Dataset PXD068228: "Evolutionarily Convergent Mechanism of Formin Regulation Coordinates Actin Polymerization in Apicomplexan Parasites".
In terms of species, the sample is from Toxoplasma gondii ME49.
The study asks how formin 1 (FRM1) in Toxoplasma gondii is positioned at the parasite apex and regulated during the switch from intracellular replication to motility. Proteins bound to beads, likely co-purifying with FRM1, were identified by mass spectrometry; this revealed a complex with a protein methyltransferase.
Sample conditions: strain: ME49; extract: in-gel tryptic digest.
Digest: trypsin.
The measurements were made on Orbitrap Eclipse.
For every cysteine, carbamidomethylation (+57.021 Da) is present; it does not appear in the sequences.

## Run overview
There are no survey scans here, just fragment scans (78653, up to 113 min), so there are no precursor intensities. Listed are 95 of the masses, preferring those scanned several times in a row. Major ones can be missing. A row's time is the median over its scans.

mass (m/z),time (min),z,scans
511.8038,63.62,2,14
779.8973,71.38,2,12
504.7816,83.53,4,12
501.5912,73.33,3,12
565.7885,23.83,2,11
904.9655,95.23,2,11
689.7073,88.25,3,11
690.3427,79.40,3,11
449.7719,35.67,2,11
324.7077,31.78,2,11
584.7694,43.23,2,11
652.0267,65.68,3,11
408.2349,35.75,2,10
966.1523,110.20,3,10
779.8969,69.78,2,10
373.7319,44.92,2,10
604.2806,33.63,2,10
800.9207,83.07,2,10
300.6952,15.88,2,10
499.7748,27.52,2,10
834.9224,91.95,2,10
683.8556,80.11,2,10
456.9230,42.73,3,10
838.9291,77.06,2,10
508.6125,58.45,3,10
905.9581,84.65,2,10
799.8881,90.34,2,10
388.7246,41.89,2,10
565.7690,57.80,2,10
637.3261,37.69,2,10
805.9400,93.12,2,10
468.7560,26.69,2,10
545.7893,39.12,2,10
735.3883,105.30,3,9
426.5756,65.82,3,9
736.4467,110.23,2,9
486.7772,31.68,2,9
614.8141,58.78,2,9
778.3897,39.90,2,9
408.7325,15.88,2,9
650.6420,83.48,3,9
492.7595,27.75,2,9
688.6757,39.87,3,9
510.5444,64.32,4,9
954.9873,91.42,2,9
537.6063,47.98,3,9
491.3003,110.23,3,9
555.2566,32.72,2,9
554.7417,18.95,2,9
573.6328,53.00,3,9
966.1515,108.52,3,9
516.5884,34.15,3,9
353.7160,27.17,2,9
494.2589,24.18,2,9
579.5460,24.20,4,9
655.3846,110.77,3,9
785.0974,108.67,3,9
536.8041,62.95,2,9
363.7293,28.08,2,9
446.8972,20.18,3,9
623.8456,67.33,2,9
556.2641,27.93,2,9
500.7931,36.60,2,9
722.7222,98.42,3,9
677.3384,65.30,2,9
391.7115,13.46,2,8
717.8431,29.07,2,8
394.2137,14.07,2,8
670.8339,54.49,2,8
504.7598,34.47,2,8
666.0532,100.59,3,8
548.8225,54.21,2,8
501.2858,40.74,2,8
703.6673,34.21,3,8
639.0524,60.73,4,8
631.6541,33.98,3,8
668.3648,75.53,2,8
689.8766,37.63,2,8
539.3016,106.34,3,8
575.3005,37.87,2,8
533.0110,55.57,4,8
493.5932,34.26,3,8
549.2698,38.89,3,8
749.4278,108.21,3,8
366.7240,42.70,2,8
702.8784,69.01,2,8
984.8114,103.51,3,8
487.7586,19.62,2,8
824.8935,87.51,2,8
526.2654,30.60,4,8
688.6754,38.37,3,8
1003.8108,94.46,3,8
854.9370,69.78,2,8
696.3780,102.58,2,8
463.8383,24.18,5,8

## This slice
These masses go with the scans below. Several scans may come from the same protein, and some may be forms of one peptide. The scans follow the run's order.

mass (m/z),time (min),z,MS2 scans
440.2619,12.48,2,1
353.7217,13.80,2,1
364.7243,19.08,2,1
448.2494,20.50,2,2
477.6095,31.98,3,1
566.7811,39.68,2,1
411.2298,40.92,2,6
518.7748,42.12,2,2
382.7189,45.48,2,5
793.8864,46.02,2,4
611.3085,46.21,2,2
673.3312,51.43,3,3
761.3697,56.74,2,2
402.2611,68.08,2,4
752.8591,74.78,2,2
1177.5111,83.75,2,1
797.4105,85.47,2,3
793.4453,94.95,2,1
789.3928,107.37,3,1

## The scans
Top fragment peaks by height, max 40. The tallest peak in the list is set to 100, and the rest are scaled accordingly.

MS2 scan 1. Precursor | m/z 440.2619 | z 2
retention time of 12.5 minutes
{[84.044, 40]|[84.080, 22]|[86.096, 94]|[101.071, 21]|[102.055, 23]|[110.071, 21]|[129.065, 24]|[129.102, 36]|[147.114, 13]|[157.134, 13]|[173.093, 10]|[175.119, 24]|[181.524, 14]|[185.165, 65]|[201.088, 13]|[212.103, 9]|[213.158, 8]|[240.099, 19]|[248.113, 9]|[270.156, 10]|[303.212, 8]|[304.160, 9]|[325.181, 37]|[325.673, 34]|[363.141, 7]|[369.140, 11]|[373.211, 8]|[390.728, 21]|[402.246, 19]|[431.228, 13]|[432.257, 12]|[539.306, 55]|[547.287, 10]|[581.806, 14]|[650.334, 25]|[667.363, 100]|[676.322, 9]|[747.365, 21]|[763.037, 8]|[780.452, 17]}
Interpretation: VIQHNIR (confident)
Protein: 26s proteasome subunit p55, putative (TGME49_261210, A0A125YZG9)
Peaks accounted for: 84.04 [imm Q-NH3], 86.10 [imm L/I], 101.07 [imm Q], 110.07 [imm H], 175.12 [y1], 185.17 [a2], 213.16 [b2], 270.16 [y4++], 325.67 [y5-NH3++], 390.73 [y6++], 402.25 [y3], 539.31 [y4], 650.33 [y5-NH3], 667.36 [y5], 780.45 [y6]

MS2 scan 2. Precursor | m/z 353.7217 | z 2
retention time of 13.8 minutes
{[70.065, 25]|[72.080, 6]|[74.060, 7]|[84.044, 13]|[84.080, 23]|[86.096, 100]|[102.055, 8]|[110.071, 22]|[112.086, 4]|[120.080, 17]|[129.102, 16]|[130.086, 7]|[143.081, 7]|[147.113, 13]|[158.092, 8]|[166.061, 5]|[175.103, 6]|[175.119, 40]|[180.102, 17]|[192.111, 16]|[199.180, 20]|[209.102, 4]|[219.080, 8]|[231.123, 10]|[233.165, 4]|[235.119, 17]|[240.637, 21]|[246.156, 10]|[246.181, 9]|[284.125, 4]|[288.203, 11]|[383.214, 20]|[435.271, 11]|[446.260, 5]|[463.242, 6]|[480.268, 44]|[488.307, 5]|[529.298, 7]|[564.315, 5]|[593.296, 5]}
Interpretation: unknown

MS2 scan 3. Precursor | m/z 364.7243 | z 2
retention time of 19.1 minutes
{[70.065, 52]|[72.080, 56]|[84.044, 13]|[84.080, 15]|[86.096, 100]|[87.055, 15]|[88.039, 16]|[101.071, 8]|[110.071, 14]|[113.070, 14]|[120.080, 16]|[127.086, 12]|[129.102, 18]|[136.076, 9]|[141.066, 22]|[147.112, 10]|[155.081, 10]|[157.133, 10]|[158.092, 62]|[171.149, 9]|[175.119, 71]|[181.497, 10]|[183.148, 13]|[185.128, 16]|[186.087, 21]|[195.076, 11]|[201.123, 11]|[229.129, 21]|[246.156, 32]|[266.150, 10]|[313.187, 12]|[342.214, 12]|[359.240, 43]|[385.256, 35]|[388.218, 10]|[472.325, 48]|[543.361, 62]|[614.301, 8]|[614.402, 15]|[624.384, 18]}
Interpretation: NAALLAR (confident)
Protein: 26s proteasome subunit p55, putative (TGME49_261210, A0A125YZG9)
Peaks accounted for: 86.10 [imm L/I], 87.06 [a1], 157.13 [internal AL-CO], 158.09 [a2], 175.12 [y1], 185.13 [internal AL], 186.09 [b2], 229.13 [a3], 246.16 [y2], 342.21 [y3-NH3], 359.24 [y3], 472.33 [y4], 543.36 [y5], 614.40 [y6]

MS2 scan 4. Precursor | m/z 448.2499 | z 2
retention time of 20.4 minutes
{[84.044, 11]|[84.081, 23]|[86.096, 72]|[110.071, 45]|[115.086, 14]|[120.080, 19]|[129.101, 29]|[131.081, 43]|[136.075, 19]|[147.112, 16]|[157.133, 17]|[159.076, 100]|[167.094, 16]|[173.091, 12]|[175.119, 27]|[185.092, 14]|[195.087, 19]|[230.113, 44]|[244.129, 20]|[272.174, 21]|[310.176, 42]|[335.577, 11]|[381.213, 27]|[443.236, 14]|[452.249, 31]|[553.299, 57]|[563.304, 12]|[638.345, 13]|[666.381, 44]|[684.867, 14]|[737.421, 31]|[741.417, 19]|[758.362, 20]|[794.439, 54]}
Interpretation: TGALTAAYK (confident)
Protein: Tyrosine specific protein phosphatases domain-containing protein (TGME49_221230, S8FDZ3)
Peaks accounted for: 84.08 [imm K-NH3], 86.10 [imm L/I], 129.10 [y1-H2O], 131.08 [a2], 136.08 [imm Y], 147.11 [y1], 159.08 [b2], 173.09 [internal TA], 230.11 [b3], 244.13 [internal TAA], 310.18 [y2], 381.21 [y3], 452.25 [y4], 553.30 [y5], 666.38 [y6], 737.42 [y7], 794.44 [y8]

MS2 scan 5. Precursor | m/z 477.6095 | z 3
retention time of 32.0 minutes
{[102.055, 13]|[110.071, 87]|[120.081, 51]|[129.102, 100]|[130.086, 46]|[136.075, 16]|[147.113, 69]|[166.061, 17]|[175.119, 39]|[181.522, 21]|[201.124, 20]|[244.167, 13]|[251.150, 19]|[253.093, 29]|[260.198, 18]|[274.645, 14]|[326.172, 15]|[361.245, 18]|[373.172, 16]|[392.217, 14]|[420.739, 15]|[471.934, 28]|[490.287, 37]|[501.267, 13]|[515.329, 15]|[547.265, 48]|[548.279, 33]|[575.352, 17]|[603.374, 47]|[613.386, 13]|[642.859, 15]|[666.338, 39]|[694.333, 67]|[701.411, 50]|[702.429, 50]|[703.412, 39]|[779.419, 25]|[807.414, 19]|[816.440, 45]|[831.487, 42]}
Interpretation: KEDKVEVIETLK (confident)
Protein: 26s proteasome subunit p55, putative (TGME49_261210, A0A125YZG9)
Peaks accounted for: 102.06 [imm E], 129.10 [y1-H2O], 130.09 [y1-NH3], 147.11 [y1], 260.20 [y2], 361.25 [y3], 373.17 [b3], 471.93 [parent-NH3+++], 490.29 [y4], 501.27 [b4], 603.37 [y5], 642.86 [b11++], 702.43 [y6], 831.49 [y7]

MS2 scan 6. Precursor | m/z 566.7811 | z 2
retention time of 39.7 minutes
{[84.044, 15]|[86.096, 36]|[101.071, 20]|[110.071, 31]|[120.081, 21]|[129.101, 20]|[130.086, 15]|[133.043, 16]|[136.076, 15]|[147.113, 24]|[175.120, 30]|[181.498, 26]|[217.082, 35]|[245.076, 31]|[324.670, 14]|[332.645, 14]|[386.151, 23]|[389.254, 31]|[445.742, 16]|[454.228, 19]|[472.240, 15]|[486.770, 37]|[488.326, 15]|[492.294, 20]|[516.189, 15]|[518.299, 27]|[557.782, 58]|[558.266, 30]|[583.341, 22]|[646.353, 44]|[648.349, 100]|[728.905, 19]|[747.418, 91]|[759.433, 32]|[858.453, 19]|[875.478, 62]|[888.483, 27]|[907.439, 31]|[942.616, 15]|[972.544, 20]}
Interpretation: CPQVCVTIR (probable)
Protein: Uncharacterized protein (TGME49_215220, S8EZC4)
Peaks accounted for: 84.04 [imm Q-NH3], 86.10 [imm L/I], 101.07 [imm Q], 133.04 [a1], 175.12 [y1], 386.15 [b3], 389.25 [y3], 486.77 [y8++], 488.33 [y4], 557.78 [parent-H2O++], 558.27 [parent-NH3++], 648.35 [y5], 747.42 [y6], 858.45 [y7-NH3], 875.48 [y7], 972.54 [y8]

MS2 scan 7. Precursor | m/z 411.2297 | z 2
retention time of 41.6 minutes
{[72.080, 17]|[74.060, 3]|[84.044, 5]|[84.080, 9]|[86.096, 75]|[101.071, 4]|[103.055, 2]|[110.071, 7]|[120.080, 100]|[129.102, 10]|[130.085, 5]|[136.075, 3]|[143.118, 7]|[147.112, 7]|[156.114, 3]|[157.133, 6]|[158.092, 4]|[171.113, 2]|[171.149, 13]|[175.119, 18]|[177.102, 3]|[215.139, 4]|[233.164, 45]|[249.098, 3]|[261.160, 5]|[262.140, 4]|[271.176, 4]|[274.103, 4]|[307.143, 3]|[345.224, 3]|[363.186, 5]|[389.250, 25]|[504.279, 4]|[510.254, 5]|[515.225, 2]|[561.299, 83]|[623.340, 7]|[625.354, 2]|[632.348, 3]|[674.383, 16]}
Interpretation: FIGDTLR (probable) / FLKDGNK (unlikely)
Peaks accounted for, taking the likeliest candidate: 74.06 [imm T], 86.10 [imm L/I], 120.08 [imm F], 143.12 [internal IG-CO], 158.09 [y1-NH3], 171.11 [internal IG], 175.12 [y1], 215.14 [internal TL], 233.16 [a2], 261.16 [b2], 271.18 [y2-NH3], 274.10 [internal GDT], 389.25 [y3], 504.28 [y4], 561.30 [y5], 674.38 [y6]

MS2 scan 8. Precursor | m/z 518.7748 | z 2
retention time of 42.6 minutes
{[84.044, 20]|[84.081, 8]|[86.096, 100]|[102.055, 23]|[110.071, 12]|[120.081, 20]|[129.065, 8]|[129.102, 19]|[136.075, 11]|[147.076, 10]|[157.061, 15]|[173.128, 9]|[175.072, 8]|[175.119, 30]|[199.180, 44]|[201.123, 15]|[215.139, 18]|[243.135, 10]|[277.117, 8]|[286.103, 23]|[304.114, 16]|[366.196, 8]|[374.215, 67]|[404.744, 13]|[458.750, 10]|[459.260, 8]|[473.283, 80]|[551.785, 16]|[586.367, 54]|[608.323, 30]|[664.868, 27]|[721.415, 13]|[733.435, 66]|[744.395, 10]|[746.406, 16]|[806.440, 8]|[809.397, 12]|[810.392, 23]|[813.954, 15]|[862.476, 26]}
Interpretation: SSEFLVGAAR (confident)
Protein: Tyrosine specific protein phosphatases domain-containing protein (TGME49_221230, S8FDZ3)
Peaks accounted for: 84.04 [imm E-H2O], 86.10 [imm L/I], 102.06 [imm E], 120.08 [imm F], 129.07 [internal GA], 147.08 [a2], 157.06 [b2-H2O], 175.07 [b2], 175.12 [y1], 277.12 [internal EF], 286.10 [b3-H2O], 304.11 [b3], 374.22 [y4], 473.28 [y5], 586.37 [y6], 733.44 [y7], 862.48 [y8]

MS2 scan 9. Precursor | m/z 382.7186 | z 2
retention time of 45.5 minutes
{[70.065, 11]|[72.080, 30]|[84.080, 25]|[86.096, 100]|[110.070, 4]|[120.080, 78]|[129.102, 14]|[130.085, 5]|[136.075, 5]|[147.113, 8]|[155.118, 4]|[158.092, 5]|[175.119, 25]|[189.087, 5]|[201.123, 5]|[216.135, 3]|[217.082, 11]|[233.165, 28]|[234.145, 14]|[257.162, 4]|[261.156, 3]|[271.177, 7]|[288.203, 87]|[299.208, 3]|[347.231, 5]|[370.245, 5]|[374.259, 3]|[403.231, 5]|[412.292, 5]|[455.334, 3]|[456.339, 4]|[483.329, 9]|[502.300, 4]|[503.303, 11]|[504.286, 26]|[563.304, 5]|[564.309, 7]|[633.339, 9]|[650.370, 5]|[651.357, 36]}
Interpretation: KSSSSLR (unlikely) / TSRSVSK (unlikely)
Protein: PHD-finger domain-containing protein (TGRH88_034890, A0A7J6K5M4), if the peptide is right
Peaks accounted for, taking the likeliest candidate: 84.08 [imm K-NH3], 86.10 [imm L/I], 158.09 [y1-NH3], 175.12 [y1], 216.14 [b2], 271.18 [y2-NH3], 288.20 [y2]

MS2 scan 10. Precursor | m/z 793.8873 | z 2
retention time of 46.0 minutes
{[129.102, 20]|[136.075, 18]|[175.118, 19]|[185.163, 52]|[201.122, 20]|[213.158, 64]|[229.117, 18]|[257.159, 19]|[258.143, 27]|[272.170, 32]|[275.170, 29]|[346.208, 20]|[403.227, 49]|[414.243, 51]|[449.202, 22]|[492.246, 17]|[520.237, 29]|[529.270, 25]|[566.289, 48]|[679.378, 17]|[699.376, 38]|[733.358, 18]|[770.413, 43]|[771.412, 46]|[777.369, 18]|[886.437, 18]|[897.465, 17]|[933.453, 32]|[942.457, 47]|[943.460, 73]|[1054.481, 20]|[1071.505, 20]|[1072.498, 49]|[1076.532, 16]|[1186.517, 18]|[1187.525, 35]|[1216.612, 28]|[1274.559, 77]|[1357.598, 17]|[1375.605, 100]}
Interpretation: VLTSDEGDAGLDAAPR (confident)
Protein: Uncharacterized protein (TGME49_215220, S8EZC4)
Peaks accounted for: 175.12 [y1], 185.16 [a2], 213.16 [b2], 272.17 [y2], 414.24 [y4], 529.27 [y5], 699.38 [y7], 770.41 [y8], 942.46 [y10], 1054.48 [y11-NH3], 1071.51 [y11], 1186.52 [y12]

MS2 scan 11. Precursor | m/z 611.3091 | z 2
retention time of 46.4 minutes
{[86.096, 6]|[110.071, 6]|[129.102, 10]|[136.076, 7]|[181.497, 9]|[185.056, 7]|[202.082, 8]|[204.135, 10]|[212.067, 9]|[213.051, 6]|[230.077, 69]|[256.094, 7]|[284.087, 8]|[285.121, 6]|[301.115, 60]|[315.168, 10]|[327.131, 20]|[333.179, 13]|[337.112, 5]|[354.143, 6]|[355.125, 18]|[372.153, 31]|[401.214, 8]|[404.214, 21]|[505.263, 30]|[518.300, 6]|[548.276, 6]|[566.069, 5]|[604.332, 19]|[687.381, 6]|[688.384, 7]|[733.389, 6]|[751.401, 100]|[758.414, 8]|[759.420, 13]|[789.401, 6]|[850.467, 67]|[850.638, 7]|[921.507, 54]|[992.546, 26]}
Interpretation: DNAAVFVTAEGK (confident)
Protein: Tyrosine specific protein phosphatases domain-containing protein (TGME49_221230, S8FDZ3)
Peaks accounted for: 129.10 [y1-H2O], 202.08 [a2], 204.14 [y2], 212.07 [b2-H2O], 213.05 [b2-NH3], 230.08 [b2], 284.09 [b3-NH3], 301.12 [b3], 315.17 [y3-H2O], 333.18 [y3], 354.14 [b4-H2O], 355.13 [b4-NH3], 372.15 [b4], 404.21 [y4], 505.26 [y5], 604.33 [y6], 733.39 [y7-H2O], 751.40 [y7], 850.47 [y8], 921.51 [y9], 992.55 [y10]

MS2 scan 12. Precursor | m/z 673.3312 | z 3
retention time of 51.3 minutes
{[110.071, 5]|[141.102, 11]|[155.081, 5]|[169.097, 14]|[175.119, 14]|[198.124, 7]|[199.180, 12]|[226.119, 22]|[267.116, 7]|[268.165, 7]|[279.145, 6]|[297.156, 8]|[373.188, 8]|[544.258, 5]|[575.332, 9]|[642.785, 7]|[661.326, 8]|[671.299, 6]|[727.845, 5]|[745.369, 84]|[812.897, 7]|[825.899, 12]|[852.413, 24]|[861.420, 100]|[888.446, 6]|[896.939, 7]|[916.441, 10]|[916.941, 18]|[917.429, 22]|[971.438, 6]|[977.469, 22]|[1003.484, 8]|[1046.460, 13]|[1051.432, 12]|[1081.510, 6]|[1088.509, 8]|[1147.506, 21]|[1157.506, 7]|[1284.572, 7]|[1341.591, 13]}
Interpretation: APQPGLLGHTEGDPCVVDR (confident)
Protein: Tyrosine specific protein phosphatases domain-containing protein (TGME49_221230, S8FDZ3)
Peaks accounted for: 110.07 [imm H], 141.10 [a2], 155.08 [internal PG], 169.10 [b2], 175.12 [y1], 198.12 [internal PQ-CO], 226.12 [internal PQ], 268.17 [internal PGL], 279.15 [b3-H2O], 297.16 [b3], 373.19 [y6++], 575.33 [internal PGLLGH], 642.79 [y11++], 671.30 [y12++], 727.85 [y13++], 745.37 [y6], 812.90 [y15++], 852.41 [y16-H2O++], 861.42 [y16++], 916.44 [y17-H2O++], 916.94 [y17-NH3++], 917.43 [y8], 1046.46 [y9], 1147.51 [y10], 1284.57 [y11], 1341.59 [y12]

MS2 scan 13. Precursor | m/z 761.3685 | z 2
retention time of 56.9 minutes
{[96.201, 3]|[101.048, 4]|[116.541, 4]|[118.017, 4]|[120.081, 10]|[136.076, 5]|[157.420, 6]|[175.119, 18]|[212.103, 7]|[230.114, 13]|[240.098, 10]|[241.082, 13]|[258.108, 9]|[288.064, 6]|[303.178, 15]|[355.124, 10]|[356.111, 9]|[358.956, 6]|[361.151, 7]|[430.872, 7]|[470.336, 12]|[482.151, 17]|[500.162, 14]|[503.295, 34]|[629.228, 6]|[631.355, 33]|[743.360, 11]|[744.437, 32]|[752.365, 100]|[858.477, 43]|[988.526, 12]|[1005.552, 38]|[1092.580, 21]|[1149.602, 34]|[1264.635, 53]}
Interpretation: QEDGSFNLQSIQR (confident)
Protein: Uncharacterized protein (TGME49_215220, S8EZC4)
Peaks accounted for: 120.08 [imm F], 175.12 [y1], 230.11 [a2], 240.10 [b2-H2O], 241.08 [b2-NH3], 258.11 [b2], 303.18 [y2], 355.12 [b3-H2O], 356.11 [b3-NH3], 500.16 [b5-NH3], 503.30 [y4], 631.36 [y5], 744.44 [y6], 752.37 [parent-H2O++], 858.48 [y7], 988.53 [y8-NH3], 1005.55 [y8], 1092.58 [y9], 1149.60 [y10], 1264.64 [y11]

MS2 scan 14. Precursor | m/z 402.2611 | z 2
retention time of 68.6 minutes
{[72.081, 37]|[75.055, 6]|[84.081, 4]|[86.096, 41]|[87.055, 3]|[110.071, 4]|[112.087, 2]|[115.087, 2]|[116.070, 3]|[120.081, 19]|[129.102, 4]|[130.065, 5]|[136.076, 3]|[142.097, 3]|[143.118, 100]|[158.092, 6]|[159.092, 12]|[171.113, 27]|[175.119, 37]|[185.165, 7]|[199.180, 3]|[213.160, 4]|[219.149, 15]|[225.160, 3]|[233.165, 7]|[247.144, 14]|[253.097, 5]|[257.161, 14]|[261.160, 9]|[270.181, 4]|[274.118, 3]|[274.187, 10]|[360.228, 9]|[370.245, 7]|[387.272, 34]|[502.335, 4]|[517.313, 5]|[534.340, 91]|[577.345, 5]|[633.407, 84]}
Interpretation: GIVFLVR (likely)
Peaks accounted for: 72.08 [imm V], 86.10 [imm L/I], 112.09 [imm R-NH3], 120.08 [imm F], 143.12 [a2], 158.09 [y1-NH3], 171.11 [b2], 175.12 [y1], 185.17 [internal IV-CO], 213.16 [internal IV], 219.15 [internal VF-CO], 233.17 [internal FL-CO], 247.14 [internal VF], 257.16 [y2-NH3], 261.16 [internal FL], 270.18 [b3], 274.19 [y2], 360.23 [internal IVF], 370.25 [y3-NH3], 387.27 [y3], 517.31 [y4-NH3], 534.34 [y4], 633.41 [y5]

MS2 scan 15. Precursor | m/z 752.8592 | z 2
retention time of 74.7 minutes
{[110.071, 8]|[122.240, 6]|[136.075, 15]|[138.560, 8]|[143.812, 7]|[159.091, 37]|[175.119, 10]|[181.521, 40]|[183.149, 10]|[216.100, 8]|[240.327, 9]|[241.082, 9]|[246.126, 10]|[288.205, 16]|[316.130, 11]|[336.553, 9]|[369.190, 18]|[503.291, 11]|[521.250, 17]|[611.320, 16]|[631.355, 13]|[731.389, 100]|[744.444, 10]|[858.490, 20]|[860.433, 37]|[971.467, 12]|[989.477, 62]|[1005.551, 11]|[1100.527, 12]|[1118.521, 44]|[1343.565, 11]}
Compared with scan 13, the neutral mass is about 17.02 Da lighter. Shared peaks include that scan's y1, y4, y5, y6, y7 and y8. Moved by the same mass: that scan's b2 to 241.08.
Interpretation: [Gln->pyro-Glu]-QEDGSFNLQSIQR (probable)
Protein: Uncharacterized protein (TGME49_215220, S8EZC4)
Peaks accounted for: 175.12 [y1], 241.08 [b2], 503.29 [y4], 631.36 [y5], 744.44 [y6], 858.49 [y7], 1005.55 [y8]
Further peaks fit a co-eluting peptide: LSWEEEPLGASMR, charge 2, m/z 752.86; its peaks: 521.25 [y5], 731.39 [y7], 860.43 [y8], 989.48 [y9], 1118.52 [y10]

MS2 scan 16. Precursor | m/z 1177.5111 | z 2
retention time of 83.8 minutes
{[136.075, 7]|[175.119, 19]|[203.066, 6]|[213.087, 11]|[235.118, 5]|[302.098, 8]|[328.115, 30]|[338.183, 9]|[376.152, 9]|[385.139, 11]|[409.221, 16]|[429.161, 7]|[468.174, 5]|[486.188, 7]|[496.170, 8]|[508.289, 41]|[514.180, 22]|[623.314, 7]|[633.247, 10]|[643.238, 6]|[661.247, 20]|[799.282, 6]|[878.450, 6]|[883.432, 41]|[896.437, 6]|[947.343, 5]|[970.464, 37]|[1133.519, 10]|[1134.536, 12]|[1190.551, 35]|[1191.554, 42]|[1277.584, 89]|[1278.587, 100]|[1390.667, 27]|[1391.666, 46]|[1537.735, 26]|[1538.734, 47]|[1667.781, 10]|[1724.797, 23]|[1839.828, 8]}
Interpretation: SDTPDDGEFISGYSPYDVAYR (confident)
Protein: Tyrosine specific protein phosphatases domain-containing protein (TGME49_221230, S8FDZ3)
Peaks accounted for: 136.08 [imm Y], 175.12 [y1], 203.07 [b2], 213.09 [internal PD], 302.10 [internal DGE], 328.12 [internal PDD], 338.18 [y2], 376.15 [internal PYD], 385.14 [internal PDDG], 409.22 [y3], 429.16 [internal DTPD], 508.29 [y4], 514.18 [internal PDDGE], 623.31 [y5], 661.25 [internal PDDGEF], 799.28 [b8-H2O], 883.43 [y7], 970.46 [y8], 1133.52 [y9], 1190.55 [y10], 1191.55 [y10 iso1], 1277.58 [y11], 1278.59 [y11 iso1], 1390.67 [y12], 1391.67 [y12 iso1], 1537.74 [y13], 1538.73 [y13 iso1]

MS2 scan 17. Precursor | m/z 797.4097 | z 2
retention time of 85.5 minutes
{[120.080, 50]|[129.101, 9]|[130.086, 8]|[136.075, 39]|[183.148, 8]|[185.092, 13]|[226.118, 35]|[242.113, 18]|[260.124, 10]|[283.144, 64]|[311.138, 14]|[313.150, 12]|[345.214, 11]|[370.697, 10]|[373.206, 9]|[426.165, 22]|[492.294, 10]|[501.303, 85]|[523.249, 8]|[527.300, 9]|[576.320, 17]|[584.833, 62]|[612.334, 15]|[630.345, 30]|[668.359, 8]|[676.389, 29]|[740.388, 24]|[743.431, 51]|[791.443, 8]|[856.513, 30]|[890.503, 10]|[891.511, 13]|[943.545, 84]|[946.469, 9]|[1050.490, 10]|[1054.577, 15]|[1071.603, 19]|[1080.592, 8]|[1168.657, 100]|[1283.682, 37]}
Interpretation: FYDPQSLLEPSGLK (confident)
Protein: Uncharacterized protein (TGME49_215220, S8EZC4)
Peaks accounted for: 120.08 [imm F], 129.10 [y1-H2O], 130.09 [y1-NH3], 136.08 [imm Y], 185.09 [internal PS], 226.12 [internal PQ], 242.11 [internal PSG], 283.14 [a2], 311.14 [b2], 313.15 [internal PQS], 426.17 [b3], 501.30 [y5], 527.30 [y10-H2O++], 576.32 [y11-NH3++], 584.83 [y11++], 612.33 [y6-H2O], 630.35 [y6], 668.36 [internal PQSLLE], 743.43 [y7], 856.51 [y8], 943.55 [y9], 946.47 [b8-H2O], 1054.58 [y10-NH3], 1071.60 [y10], 1168.66 [y11], 1283.68 [y12]

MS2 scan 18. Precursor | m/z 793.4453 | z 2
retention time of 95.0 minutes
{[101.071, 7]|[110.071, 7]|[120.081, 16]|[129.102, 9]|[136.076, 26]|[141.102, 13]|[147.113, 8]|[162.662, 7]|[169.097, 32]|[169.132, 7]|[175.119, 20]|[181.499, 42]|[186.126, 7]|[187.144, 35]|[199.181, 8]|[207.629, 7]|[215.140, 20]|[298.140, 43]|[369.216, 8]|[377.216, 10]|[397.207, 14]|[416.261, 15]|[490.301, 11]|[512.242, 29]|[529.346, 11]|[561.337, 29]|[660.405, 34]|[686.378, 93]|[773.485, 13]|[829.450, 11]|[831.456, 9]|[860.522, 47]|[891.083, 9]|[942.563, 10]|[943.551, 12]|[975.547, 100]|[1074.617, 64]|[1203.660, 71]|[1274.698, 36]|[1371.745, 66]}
Interpretation: TLPAEVDSLVALTTR (confident)
Protein: Uncharacterized protein (TGME49_215220, S8EZC4)
Peaks accounted for: 141.10 [internal PA-CO], 169.10 [internal PA], 175.12 [y1], 187.14 [a2], 215.14 [b2], 298.14 [internal PAE], 377.22 [y3], 397.21 [internal PAEV], 490.30 [y4], 561.34 [y5], 660.41 [y6], 686.38 [y13++], 773.49 [y7], 860.52 [y8], 975.55 [y9], 1074.62 [y10], 1203.66 [y11], 1274.70 [y12], 1371.75 [y13]

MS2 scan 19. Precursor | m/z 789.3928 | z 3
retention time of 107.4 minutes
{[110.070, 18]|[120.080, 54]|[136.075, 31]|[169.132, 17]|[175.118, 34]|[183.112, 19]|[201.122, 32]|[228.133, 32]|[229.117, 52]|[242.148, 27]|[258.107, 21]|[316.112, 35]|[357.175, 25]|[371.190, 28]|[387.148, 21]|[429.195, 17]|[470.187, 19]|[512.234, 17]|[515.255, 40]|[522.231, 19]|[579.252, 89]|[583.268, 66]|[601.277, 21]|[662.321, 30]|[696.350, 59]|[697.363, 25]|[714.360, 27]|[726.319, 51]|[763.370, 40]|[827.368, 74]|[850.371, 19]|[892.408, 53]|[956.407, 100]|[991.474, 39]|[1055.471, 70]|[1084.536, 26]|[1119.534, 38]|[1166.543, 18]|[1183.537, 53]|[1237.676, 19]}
Interpretation: IDEAATILQEVQVETFGAM[Oxidation]ER (confident)
Protein: 26s proteasome subunit p55, putative (TGME49_261210, A0A125YZG9)
Peaks accounted for: 120.08 [imm F], 175.12 [y1], 201.12 [a2], 228.13 [internal VQ], 229.12 [b2], 242.15 [internal LQ], 258.11 [internal QE], 316.11 [internal DEA], 357.18 [internal QEV], 371.19 [internal LQE], 387.15 [internal DEAA], 429.20 [b4], 515.26 [y5-CH4SO], 522.23 [y4], 579.25 [y5], 583.27 [b6-H2O], 601.28 [b6], 662.32 [y6-CH4SO], 696.35 [b7-H2O], 714.36 [b7], 726.32 [y6], 763.37 [y7-CH4SO], 827.37 [y7], 892.41 [y8-CH4SO], 956.41 [y8], 991.47 [y9-CH4SO], 1055.47 [y9], 1084.54 [b10], 1119.53 [y10-CH4SO], 1183.54 [y10]

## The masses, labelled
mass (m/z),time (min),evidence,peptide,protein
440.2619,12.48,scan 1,VIQHNIR,"26s proteasome subunit p55, putative (A0A125YZG9)"
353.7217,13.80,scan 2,unknown,-
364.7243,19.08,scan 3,NAALLAR,"26s proteasome subunit p55, putative (A0A125YZG9)"
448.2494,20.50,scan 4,TGALTAAYK,Tyrosine specific protein phosphatases domain-containing protein (S8FDZ3)
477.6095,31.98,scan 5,KEDKVEVIETLK,"26s proteasome subunit p55, putative (A0A125YZG9)"
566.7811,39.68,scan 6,CPQVCVTIR,Uncharacterized protein (S8EZC4)
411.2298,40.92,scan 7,FIGDTLR,-
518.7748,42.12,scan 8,SSEFLVGAAR,Tyrosine specific protein phosphatases domain-containing protein (S8FDZ3)
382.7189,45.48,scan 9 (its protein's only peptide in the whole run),KSSSSLR (only a guess),"PHD-finger domain-containing protein (A0A7J6K5M4), if the peptide is right (rests on one peptide)"
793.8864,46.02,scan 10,VLTSDEGDAGLDAAPR,Uncharacterized protein (S8EZC4)
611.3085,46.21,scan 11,DNAAVFVTAEGK,Tyrosine specific protein phosphatases domain-containing protein (S8FDZ3)
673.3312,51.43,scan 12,APQPGLLGHTEGDPCVVDR,Tyrosine specific protein phosphatases domain-containing protein (S8FDZ3)
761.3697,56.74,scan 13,QEDGSFNLQSIQR,Uncharacterized protein (S8EZC4)
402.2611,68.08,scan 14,GIVFLVR (uncertain),-
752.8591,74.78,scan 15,[Gln->pyro-Glu]-QEDGSFNLQSIQR,Uncharacterized protein (S8EZC4)
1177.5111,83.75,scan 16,SDTPDDGEFISGYSPYDVAYR,Tyrosine specific protein phosphatases domain-containing protein (S8FDZ3)
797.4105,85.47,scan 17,FYDPQSLLEPSGLK,Uncharacterized protein (S8EZC4)
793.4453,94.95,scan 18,TLPAEVDSLVALTTR,Uncharacterized protein (S8EZC4)
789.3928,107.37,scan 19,IDEAATILQEVQVETFGAM[Oxidation]ER,"26s proteasome subunit p55, putative (A0A125YZG9)"

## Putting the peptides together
- Scans 1, 3, 5 and 19: 4 peptides of 26s proteasome subunit p55, putative (TGME49_261210, A0A125YZG9). These scans cover residues 140-151, 181-201, 375-381 and 476-482 of its 485 residues.
- Scans 4, 8, 11, 12 and 16: 5 peptides of Tyrosine specific protein phosphatases domain-containing protein (TGME49_221230, S8FDZ3). These scans cover residues 54-74, 118-136, 294-305, 353-361 and 449-458 of its 574 residues.
- Scans 6, 10, 13, 15, 17 and 18: 5 peptides of Uncharacterized protein (TGME49_215220, S8EZC4). These scans cover residues 292-320, 390-403, 515-523 and 533-547 of its 629 residues.